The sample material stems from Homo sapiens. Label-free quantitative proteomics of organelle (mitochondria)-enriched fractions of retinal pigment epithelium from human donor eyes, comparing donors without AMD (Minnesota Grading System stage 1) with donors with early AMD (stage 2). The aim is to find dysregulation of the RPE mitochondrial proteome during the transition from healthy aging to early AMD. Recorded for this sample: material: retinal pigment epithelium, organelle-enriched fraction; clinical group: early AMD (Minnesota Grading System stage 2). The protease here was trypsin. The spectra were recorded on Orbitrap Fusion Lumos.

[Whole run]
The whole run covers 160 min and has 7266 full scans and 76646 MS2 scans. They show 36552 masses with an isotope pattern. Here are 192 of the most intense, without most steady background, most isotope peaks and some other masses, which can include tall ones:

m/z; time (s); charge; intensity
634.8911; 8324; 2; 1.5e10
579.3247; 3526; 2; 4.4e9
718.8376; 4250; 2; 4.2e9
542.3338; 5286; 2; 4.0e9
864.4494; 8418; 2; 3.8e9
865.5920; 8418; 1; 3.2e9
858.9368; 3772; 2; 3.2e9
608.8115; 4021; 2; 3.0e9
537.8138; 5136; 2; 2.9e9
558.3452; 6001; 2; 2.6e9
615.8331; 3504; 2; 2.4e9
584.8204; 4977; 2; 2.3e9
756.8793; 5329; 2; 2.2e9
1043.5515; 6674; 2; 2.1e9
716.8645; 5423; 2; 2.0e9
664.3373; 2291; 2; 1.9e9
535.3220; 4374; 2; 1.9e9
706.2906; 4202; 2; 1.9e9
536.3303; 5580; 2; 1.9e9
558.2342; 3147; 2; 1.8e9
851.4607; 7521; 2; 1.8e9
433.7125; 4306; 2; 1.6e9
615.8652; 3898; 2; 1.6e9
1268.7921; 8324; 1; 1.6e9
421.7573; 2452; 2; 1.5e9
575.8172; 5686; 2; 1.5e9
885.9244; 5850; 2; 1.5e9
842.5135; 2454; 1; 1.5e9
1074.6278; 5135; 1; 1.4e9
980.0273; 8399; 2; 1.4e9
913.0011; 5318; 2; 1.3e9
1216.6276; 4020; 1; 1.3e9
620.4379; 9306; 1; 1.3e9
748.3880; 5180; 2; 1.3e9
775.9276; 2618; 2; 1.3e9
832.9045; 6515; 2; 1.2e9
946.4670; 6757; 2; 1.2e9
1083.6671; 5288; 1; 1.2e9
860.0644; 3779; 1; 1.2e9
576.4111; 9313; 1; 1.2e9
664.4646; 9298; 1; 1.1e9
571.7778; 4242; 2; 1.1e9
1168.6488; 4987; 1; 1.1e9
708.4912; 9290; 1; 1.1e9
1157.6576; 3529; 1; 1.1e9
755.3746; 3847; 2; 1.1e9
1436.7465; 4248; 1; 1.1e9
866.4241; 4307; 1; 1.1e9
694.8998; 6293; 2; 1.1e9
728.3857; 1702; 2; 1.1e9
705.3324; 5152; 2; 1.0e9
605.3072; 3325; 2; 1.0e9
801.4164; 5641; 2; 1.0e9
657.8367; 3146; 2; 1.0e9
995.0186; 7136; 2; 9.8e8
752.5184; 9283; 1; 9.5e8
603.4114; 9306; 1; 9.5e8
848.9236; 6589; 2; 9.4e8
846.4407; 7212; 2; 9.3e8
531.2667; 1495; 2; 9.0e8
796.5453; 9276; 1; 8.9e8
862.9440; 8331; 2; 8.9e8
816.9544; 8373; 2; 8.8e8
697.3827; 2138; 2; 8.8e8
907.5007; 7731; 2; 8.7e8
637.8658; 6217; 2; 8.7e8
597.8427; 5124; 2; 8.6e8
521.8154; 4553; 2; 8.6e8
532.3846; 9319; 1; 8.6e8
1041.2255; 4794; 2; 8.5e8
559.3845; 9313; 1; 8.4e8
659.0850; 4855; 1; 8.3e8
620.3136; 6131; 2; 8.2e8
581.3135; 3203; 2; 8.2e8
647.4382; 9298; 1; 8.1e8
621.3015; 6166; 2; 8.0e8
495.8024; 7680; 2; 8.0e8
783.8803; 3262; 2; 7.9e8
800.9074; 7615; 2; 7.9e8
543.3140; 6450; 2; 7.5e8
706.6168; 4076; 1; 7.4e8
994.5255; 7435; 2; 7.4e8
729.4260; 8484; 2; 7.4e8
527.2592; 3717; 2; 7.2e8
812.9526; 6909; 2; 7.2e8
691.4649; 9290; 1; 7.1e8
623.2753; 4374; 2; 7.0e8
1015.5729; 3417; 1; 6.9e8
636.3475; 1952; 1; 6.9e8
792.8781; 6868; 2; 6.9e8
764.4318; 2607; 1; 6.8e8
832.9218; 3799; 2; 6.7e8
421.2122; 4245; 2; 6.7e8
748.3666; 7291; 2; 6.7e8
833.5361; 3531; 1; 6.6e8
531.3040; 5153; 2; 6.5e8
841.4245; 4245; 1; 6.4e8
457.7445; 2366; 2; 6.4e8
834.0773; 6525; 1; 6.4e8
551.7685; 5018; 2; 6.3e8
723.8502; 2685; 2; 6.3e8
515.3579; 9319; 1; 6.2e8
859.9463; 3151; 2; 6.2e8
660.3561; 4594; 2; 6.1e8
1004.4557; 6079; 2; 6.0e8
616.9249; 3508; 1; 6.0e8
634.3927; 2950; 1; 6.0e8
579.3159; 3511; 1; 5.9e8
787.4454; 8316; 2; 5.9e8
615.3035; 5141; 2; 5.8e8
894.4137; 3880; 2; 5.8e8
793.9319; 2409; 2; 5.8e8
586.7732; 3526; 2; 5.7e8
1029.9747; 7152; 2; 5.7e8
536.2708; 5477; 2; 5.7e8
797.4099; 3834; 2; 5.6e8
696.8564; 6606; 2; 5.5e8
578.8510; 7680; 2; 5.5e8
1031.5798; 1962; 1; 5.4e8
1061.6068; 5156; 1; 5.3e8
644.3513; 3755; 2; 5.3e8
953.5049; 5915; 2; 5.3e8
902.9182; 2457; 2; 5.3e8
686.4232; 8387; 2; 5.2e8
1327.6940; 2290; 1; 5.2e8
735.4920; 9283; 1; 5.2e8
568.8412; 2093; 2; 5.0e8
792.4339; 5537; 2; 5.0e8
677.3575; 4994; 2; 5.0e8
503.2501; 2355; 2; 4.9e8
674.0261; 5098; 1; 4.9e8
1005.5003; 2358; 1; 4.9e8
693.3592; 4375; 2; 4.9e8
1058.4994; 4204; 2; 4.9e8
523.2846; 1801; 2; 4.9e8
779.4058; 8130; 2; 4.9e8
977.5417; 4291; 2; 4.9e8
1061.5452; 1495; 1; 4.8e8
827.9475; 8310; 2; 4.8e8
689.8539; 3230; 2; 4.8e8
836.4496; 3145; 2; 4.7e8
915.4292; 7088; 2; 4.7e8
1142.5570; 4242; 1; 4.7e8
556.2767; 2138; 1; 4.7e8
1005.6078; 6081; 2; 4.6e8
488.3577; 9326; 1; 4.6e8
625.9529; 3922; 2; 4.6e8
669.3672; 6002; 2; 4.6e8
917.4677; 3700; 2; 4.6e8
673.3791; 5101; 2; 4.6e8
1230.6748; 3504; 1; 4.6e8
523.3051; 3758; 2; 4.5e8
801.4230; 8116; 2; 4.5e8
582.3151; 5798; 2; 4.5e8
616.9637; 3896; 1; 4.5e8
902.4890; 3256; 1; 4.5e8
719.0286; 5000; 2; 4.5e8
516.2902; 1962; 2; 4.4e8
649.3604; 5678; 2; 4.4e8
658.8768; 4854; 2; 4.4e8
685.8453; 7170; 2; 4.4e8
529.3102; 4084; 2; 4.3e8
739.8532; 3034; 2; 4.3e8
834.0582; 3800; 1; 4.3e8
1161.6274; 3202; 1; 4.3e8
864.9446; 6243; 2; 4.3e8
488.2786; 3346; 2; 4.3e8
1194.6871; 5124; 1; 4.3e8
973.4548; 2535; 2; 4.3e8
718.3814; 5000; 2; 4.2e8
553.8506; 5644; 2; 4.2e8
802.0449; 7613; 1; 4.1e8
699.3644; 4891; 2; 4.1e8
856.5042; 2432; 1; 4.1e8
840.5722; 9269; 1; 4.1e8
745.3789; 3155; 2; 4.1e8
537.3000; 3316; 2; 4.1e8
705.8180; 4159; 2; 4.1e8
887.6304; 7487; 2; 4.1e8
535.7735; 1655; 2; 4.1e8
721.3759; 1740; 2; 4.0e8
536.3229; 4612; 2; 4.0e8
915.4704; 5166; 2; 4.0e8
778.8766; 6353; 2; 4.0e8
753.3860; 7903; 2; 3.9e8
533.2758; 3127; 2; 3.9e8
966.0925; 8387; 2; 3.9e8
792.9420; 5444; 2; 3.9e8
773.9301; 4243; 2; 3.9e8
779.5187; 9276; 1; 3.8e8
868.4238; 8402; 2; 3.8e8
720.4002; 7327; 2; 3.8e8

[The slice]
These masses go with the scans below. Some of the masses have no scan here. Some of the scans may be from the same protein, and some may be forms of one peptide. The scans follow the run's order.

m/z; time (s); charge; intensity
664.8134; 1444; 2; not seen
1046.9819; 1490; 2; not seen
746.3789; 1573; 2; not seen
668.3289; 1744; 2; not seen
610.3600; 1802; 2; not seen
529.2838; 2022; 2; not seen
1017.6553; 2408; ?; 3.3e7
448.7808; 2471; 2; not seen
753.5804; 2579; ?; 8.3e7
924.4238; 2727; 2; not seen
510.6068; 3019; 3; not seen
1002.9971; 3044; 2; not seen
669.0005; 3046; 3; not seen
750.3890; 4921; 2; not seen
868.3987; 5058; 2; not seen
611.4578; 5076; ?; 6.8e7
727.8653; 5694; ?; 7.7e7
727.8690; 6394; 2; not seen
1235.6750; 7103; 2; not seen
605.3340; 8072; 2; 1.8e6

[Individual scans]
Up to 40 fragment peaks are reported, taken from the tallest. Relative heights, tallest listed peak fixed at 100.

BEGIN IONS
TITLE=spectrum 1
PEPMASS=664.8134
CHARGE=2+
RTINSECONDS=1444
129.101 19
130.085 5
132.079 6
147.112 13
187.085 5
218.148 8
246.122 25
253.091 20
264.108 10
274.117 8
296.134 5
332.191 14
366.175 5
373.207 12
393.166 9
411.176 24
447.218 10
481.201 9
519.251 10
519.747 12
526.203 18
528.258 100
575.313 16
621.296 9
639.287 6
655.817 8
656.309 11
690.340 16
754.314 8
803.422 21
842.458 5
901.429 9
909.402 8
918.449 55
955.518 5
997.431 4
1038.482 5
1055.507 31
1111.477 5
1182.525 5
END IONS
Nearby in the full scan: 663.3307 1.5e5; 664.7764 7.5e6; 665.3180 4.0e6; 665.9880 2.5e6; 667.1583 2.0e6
Leading candidate: SWHDIDKDNAK
Conf.: confident, 99%
Protein: Protein transport protein Sec23A (SEC23A, Q15436)
Explained peaks:
- y9^2, 528.26
- y8, 918.45
- y9, 1055.51
- a2, 246.12
- b3, 411.18
- y7, 803.42
- int. HD, 253.09
- y1-H2O, 129.10
- b4, 526.20
- y5, 575.31
- y6, 690.34
- y3, 332.19
- y1, 147.11
- y9-NH3^2, 519.75
- y9-H2O^2, 519.25
- y4, 447.22
- y10^2, 621.30
- b3-H2O, 393.17
- y8-NH3, 901.43
- int. HDID, 481.20
- y2, 218.15
- b2, 274.12
- b6, 754.31
- b5, 639.29
- y1-NH3, 130.09
- y9-NH3, 1038.48
- b9, 1111.48
- int. HDI, 366.18
- b8, 997.43

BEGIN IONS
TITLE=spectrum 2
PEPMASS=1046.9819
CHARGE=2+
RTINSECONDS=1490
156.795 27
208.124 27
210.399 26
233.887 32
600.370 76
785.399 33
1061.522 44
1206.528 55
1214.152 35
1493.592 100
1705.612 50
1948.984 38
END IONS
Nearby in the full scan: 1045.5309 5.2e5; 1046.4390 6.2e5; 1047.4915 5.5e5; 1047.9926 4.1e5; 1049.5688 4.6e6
Leading candidate: MRPYQSNQEDEDPDIKK
Conf.: possible, 60%
Protein: Ras-specific guanine nucleotide-releasing factor 2 (RASGRF2, O14827), if the peptide is right
Explained peaks:
- b12, 1493.59
- y5, 600.37

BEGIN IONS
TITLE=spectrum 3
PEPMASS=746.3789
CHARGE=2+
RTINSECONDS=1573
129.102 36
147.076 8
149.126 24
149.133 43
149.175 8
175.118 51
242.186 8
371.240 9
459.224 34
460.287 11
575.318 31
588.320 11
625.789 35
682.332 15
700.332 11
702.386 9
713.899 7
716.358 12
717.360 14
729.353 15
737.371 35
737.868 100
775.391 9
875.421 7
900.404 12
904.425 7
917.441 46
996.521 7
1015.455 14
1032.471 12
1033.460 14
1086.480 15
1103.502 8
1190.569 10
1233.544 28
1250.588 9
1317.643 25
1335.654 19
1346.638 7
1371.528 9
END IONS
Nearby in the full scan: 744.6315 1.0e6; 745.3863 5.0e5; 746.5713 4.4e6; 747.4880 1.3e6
Leading candidate: KLFADAEEEQRR
Conf.: confident, 99%
Protein: Vesicle-fusing ATPase (NSF, P46459)
Explained peaks:
- prec-NH3^2, 737.87
- y1, 175.12
- y7, 917.44
- y10^2, 625.79
- prec-H2O^2, 737.37
- y7^2, 459.22
- b5, 575.32
- y10-NH3, 1233.54
- b11, 1317.64
- y11^2, 682.33
- y9-NH3, 1086.48
- b9-H2O, 1015.46
- y5, 717.36
- y7-NH3, 900.40
- y8, 1032.47
- y4, 588.32
- b4, 460.29
- y5-NH3, 700.33
- b3-H2O, 371.24
- b7, 775.39
- y10, 1250.59
- y9, 1103.50
- b2, 242.19
- y11-NH3, 1346.64
- b8, 904.43

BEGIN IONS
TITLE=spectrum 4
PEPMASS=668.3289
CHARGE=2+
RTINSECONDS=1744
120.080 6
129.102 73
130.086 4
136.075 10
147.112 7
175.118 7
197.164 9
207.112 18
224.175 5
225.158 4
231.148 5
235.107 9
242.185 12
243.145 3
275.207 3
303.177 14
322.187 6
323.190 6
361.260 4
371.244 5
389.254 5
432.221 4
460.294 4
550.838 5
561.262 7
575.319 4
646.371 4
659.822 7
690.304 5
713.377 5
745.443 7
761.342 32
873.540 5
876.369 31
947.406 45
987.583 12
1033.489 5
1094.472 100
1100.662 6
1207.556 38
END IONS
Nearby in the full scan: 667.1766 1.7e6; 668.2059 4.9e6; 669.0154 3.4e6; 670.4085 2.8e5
Compared with scan 3, the neutral mass is about 156.10 Da lighter. The peaks in common include scan 3's b2, b4, b5 and y1. Shifted by that mass: that scan's y4 to 432.22 (y3 here), y5 to 561.26 (y4 here), y7 to 761.34 (y6 here), y8 to 876.37 (y7 here), y9 to 947.41 (y8 here).
Leading candidate: KLFADAEEEQR
Conf.: confident, 99%
Protein: Vesicle-fusing ATPase (NSF, P46459)
Explained peaks:
- y9, 1094.47
- y8, 947.41
- y10, 1207.56
- y6, 761.34
- y7, 876.37
- y2, 303.18
- b2, 242.19
- prec-NH3^2, 659.82
- y1, 175.12
- y4, 561.26
- immonium F, 120.08
- b3, 389.25
- y5, 690.30
- b3-H2O, 371.24
- b2-H2O, 224.18
- b9, 1033.49
- b2-NH3, 225.16
- a3, 361.26
- y3, 432.22
- b5, 575.32
- b4, 460.29

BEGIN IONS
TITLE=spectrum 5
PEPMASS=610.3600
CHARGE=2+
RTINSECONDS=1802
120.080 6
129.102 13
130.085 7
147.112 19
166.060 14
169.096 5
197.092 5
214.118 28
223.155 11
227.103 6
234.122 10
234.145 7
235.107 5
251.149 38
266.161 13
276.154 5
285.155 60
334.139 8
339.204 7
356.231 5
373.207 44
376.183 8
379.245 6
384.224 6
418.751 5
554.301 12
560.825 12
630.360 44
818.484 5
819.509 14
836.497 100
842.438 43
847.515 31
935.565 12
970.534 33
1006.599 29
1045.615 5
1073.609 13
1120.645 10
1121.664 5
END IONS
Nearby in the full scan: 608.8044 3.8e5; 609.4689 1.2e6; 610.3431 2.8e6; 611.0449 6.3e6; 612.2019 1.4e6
Leading candidate: VNAVPRPIPEK
Conf.: confident, 99%
Protein: Transmembrane 9 superfamily member 3 (TM9SF3, Q9HD45)
Explained peaks:
- y7, 836.50
- b3, 285.16
- y3, 373.21
- b8, 847.52
- y9, 1006.60
- b2, 214.12
- y1, 147.11
- b10, 1073.61
- y1-H2O, 129.10
- y10^2, 560.83
- y8, 935.57
- y10, 1120.65
- y1-NH3, 130.09
- b4, 384.22
- int. PE, 227.10
- y7-H2O, 818.48
- a10, 1045.62
- b2-NH3, 197.09
- y7^2, 418.75
- y2, 276.15
- a4, 356.23

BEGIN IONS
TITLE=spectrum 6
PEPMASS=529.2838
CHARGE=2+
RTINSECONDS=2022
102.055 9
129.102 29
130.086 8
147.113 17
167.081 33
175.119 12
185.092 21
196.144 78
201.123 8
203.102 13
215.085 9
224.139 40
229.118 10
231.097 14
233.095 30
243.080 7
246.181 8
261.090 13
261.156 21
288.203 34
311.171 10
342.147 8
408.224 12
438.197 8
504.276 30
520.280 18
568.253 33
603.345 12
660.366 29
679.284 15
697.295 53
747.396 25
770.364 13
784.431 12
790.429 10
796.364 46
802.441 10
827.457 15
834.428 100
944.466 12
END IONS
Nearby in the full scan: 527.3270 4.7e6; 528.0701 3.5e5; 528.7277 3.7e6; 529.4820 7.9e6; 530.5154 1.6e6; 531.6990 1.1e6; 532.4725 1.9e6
Leading candidate: LQAAQEELR
Conf.: possible, 55%
Competing matches: IDLPNEEVK selected as M+1, unlikely, 20%
Another sequence also explains some of the peaks.
Protein: Rootletin (CROCC, Q5TZA2) (or a close relative), if the peptide is right
Explained peaks, assuming the first:
- b2-H2O, 224.14
- y2, 288.20
- prec-H2O^2, 520.28
- b7, 770.36
- y1, 175.12
- y8, 944.47
- immonium E, 102.06
Likely co-fragmented peptide: EMVEC(+57.02)FNK (2+), giving y1 147.11, b2 261.09, y2 261.16, y3 408.22, y4 568.25, y5 697.30, y6 796.36

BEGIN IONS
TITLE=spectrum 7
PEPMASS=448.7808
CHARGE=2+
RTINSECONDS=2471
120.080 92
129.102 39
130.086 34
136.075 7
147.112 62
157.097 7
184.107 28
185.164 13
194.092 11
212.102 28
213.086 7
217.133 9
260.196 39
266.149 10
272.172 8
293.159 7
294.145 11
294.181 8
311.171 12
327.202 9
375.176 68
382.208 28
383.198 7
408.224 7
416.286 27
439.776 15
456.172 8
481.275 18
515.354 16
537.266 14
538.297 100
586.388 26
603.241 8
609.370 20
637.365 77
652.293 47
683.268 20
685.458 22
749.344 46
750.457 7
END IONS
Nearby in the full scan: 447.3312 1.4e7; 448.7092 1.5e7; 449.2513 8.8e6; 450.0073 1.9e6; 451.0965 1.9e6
Leading candidate: (-17.03)-QAKNIVLK
Conf.: confident, 98%
Protein: Transmembrane channel-like protein 3 (TMC3, Q7Z5M5)
Explained peaks:
- b5, 538.30
- b6, 637.37
- y1, 147.11
- y1-H2O, 129.10
- y2, 260.20
- y1-NH3, 130.09
- y5, 586.39
- a6, 609.37
- prec-H2O^2, 439.78
- b3, 311.17
- b3-NH3, 294.15
- int. NIV, 327.20
- b3-H2O, 293.16

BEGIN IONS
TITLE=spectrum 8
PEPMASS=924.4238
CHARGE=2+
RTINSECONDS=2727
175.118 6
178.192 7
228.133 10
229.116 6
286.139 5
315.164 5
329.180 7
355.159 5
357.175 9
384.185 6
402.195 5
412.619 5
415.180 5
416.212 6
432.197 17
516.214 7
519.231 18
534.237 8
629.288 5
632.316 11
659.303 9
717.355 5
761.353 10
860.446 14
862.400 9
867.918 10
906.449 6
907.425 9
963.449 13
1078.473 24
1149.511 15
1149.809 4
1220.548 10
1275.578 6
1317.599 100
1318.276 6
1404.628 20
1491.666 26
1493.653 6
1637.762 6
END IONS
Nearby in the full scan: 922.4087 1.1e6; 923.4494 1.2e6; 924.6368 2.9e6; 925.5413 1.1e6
Leading candidate: AGVESSPAADTTELSPC(+57.02)R
Conf.: confident, 99%
Protein: Ras-specific guanine nucleotide-releasing factor 2 (RASGRF2, O14827)
Explained peaks:
- y12, 1317.60
- y14, 1491.67
- y9, 1078.47
- y13, 1404.63
- y4, 519.23
- y3, 432.20
- y10, 1149.51
- y8, 963.45
- y5, 632.32
- y11, 1220.55
- y6, 761.35
- b3, 228.13
- b4, 357.18
- y12^2, 659.30
- y7, 862.40
- a4, 329.18
- int. VE, 229.12
- y1, 175.12
- int. PAAD, 355.16
- int. GVE, 286.14

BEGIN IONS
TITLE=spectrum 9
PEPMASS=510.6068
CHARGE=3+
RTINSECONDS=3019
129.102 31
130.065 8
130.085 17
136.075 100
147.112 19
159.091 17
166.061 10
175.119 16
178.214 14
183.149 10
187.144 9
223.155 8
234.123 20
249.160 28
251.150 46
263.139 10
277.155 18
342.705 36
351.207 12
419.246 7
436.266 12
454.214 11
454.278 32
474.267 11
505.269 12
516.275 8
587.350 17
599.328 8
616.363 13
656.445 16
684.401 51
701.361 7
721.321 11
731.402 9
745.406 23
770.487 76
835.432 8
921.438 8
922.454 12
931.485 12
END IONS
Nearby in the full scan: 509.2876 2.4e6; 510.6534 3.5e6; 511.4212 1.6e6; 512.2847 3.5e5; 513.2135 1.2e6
Leading candidate: KGIHYWEVELQK
Conf.: confident, 99%
Protein: E3 ubiquitin/ISG15 ligase TRIM25 (TRIM25, Q14258)
Explained peaks:
- immonium Y, 136.08
- y1-H2O, 129.10
- y6, 745.41
- y1, 147.11
- y1-NH3, 130.09
- immonium W, 159.09
- y5, 616.36
- b4, 436.27
- y7, 931.49
- b5, 599.33
- y11^2, 701.36

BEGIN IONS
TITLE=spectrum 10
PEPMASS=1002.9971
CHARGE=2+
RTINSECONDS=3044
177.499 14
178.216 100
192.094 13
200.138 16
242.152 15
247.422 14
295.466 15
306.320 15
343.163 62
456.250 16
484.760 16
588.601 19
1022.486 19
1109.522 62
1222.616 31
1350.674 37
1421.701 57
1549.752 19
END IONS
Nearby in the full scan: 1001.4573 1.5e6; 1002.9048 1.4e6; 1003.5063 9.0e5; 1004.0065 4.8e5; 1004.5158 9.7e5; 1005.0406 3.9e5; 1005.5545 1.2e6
Leading candidate: VDQLQAQLSTQEKEMEK
Conf.: probable, 90%
Protein: Calcium-binding and coiled-coil domain-containing protein 2 (CALCOCO2, Q13137)
Explained peaks:
- y9, 1109.52
- b3, 343.16
- y12, 1421.70
- y11, 1350.67
- y10, 1222.62
- y8, 1022.49
- y13, 1549.75
- b4, 456.25
- int. QL, 242.15

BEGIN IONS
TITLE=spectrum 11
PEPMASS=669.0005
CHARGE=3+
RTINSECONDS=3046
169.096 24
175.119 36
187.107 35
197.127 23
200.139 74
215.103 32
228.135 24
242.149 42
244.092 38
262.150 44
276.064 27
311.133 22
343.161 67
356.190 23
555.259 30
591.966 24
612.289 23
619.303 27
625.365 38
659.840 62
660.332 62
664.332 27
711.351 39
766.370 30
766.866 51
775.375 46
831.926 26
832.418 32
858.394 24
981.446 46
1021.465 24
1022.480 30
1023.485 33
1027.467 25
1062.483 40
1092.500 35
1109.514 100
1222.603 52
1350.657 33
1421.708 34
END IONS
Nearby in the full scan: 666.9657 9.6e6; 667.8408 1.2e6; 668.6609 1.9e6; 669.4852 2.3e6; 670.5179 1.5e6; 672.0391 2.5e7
The same neutral mass as scan 10, in a different charge state and at about the same time. The peaks in common include that scan's b3, y8, y9, y10, y11 and y12.
Leading candidate: VDQLQAQLSTQEKEMEK
Conf.: confident, 99%
Protein: Calcium-binding and coiled-coil domain-containing protein 2 (CALCOCO2, Q13137)
Explained peaks:
- y9, 1109.51
- b3, 343.16
- y10, 1222.60
- y13-NH3^2, 766.87
- y13^2, 775.38
- int. QL, 242.15
- y12^2, 711.35
- int. DQ, 244.09
- y9-NH3, 1092.50
- a2, 187.11
- y12, 1421.71
- y11, 1350.66
- y8 13C, 1023.49
- b2, 215.10
- b7-NH3, 766.37
- y8, 1022.48
- y9^2, 555.26
- y5, 664.33
- y14^2, 831.93

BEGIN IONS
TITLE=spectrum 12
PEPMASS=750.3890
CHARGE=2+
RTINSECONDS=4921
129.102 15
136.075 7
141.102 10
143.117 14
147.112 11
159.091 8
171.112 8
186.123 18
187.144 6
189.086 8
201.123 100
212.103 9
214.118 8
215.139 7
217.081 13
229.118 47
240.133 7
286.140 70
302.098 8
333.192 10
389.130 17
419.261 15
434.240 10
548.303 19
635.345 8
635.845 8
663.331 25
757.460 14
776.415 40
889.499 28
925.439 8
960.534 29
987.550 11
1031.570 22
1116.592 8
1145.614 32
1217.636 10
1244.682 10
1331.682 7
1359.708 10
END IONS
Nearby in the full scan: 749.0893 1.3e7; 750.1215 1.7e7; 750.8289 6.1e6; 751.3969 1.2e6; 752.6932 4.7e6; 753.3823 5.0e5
Leading candidate: APNTETEPLLTWK
Conf.: probable, 90%
Protein: Na(+)/dicarboxylate cotransporter 3 (SLC13A3, Q8WWT9)
Explained peaks:
- y1-H2O, 129.10
- y6, 757.46
- y8, 987.55
- y1, 147.11
- a2, 141.10
- y2, 333.19
- y10, 1217.64
- y3, 434.24
- immonium W, 159.09
- y9, 1116.59
- y11, 1331.68

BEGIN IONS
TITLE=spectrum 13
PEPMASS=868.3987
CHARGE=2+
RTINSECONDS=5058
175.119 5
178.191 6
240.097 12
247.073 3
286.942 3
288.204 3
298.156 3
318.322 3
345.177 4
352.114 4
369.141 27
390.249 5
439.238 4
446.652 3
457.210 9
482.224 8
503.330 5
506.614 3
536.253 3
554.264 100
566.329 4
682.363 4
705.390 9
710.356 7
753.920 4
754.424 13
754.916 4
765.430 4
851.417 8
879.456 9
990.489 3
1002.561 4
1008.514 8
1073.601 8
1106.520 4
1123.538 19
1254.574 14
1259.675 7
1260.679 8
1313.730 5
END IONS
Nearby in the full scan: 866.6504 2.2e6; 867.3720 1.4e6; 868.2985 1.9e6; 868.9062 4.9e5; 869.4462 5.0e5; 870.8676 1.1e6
Leading candidate: (-17.03)-QQELMDENFDLSKR
Conf.: confident, 99%
Protein: Calcium-binding and coiled-coil domain-containing protein 2 (CALCOCO2, Q13137)
Explained peaks:
- b3, 369.14
- y9, 1123.54
- y10, 1254.57
- b2, 240.10
- y7, 879.46
- b4, 482.22
- y8, 1008.51
- y4, 503.33
- y1, 175.12
- y3, 390.25
- y9-NH3, 1106.52
- y6, 765.43
- b3-NH3, 352.11
- y8-H2O, 990.49

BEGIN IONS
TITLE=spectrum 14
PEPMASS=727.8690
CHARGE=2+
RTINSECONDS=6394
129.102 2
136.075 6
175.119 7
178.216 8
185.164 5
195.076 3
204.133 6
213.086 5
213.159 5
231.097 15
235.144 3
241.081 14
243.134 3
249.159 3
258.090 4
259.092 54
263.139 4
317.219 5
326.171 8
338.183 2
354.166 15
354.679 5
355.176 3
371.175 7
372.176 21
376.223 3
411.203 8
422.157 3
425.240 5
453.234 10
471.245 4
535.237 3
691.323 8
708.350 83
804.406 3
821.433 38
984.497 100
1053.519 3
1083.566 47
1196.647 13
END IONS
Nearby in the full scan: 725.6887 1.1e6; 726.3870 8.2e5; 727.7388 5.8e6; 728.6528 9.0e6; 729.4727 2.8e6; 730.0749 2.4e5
Leading candidate: EEIVYLPC(+57.02)IYR
Conf.: confident, 99%
Protein: Methanethiol oxidase (SELENBP1, Q13228)
Explained peaks:
- y7, 984.50
- y5, 708.35
- b2, 259.09
- y8, 1083.57
- y6, 821.43
- b3, 372.18
- b3-H2O, 354.17
- a2, 231.10
- b2-H2O, 241.08
- y9, 1196.65
- b4-H2O, 453.23
- y5-NH3, 691.32
- int. LPC(+57.02), 371.18
- y1, 175.12
- immonium Y, 136.08
- int. IV-CO, 185.16
- int. IV, 213.16
- y5^2, 354.68
- int. VY, 263.14
- int. PC(+57.02), 258.09
- b4, 471.25
- int. VY-CO, 235.14
- int. IVY, 376.22
- int. EI, 243.13
- y6-NH3, 804.41
- y2, 338.18

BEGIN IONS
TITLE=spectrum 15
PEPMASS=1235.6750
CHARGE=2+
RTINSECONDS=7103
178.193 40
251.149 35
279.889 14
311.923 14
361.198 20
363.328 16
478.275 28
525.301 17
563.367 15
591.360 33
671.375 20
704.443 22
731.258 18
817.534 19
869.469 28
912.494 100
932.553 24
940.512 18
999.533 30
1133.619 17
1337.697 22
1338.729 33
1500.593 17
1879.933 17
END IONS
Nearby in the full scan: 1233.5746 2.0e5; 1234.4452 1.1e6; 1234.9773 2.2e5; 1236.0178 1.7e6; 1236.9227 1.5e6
Leading candidate: HLQVILLDSNPLQSPPAQVC(+57.02)LK
Conf.: probable, 90%
Protein: Leucine-rich repeat and calponin homology domain-containing protein 4 (LRCH4, O75427)
Explained peaks:
- y8, 912.49
- b2, 251.15
- b5, 591.36
- y9, 999.53
- b4, 478.28
- b8, 932.55
- b6, 704.44
- b3-H2O, 361.20
- b7, 817.53
- b10, 1133.62
- a5, 563.37

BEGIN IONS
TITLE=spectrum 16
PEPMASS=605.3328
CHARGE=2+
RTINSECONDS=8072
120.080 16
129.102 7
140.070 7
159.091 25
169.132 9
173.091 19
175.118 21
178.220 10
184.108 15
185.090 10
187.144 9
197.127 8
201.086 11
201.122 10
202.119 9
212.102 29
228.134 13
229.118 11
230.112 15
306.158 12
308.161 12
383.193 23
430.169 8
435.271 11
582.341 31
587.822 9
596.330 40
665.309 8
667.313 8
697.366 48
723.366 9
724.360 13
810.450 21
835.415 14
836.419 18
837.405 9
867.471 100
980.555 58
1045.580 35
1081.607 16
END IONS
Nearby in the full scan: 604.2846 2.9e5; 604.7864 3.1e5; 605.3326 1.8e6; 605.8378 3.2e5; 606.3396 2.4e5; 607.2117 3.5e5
Leading candidate: QTIGLDFFLR
Conf.: confident, 99%
Protein: Ras-related protein Rab-28 (RAB28, P51157)
Explained peaks:
- y7, 867.47
- y8, 980.56
- y5, 697.37
- prec-H2O^2, 596.33
- y4, 582.34
- b2-H2O, 212.10
- b4-NH3, 383.19
- y6, 810.45
- y1, 175.12
- immonium F, 120.08
- y9, 1081.61
- b2, 230.11
- int. LD, 229.12
- y3, 435.27
- int. LD-CO, 201.12
- a2, 202.12

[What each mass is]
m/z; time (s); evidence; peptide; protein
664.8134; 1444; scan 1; SWHDIDKDNAK; SEC23A
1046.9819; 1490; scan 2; MRPYQSNQEDEDPDIKK (uncertain); RASGRF2, if the peptide is right
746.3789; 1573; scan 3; KLFADAEEEQRR; NSF
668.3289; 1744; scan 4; KLFADAEEEQR; NSF
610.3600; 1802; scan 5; VNAVPRPIPEK; TM9SF3
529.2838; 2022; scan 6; LQAAQEELR (uncertain); CROCC (or a close relative), if the peptide is right
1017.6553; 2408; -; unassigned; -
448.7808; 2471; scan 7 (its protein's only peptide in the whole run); (-17.03)-QAKNIVLK; TMC3 (rests on one peptide)
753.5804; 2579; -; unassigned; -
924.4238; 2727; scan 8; AGVESSPAADTTELSPC(+57.02)R; RASGRF2
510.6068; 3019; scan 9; KGIHYWEVELQK; TRIM25
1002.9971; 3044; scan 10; VDQLQAQLSTQEKEMEK; CALCOCO2
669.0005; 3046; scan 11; VDQLQAQLSTQEKEMEK; CALCOCO2
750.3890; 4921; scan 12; APNTETEPLLTWK; SLC13A3
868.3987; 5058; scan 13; (-17.03)-QQELMDENFDLSKR; CALCOCO2
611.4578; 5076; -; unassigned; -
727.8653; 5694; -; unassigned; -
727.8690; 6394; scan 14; EEIVYLPC(+57.02)IYR; SELENBP1
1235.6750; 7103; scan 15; HLQVILLDSNPLQSPPAQVC(+57.02)LK; LRCH4
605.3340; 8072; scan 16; QTIGLDFFLR; RAB28

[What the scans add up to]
- Scans 3 and 4: 2 peptides of Vesicle-fusing ATPase (NSF, P46459). These scans cover residues 304-315 of its 744 residues.
- Scans 10, 11 and 13: 2 peptides of Calcium-binding and coiled-coil domain-containing protein 2 (CALCOCO2, Q13137). These scans cover residues 230-246 and 300-313 of its 446 residues.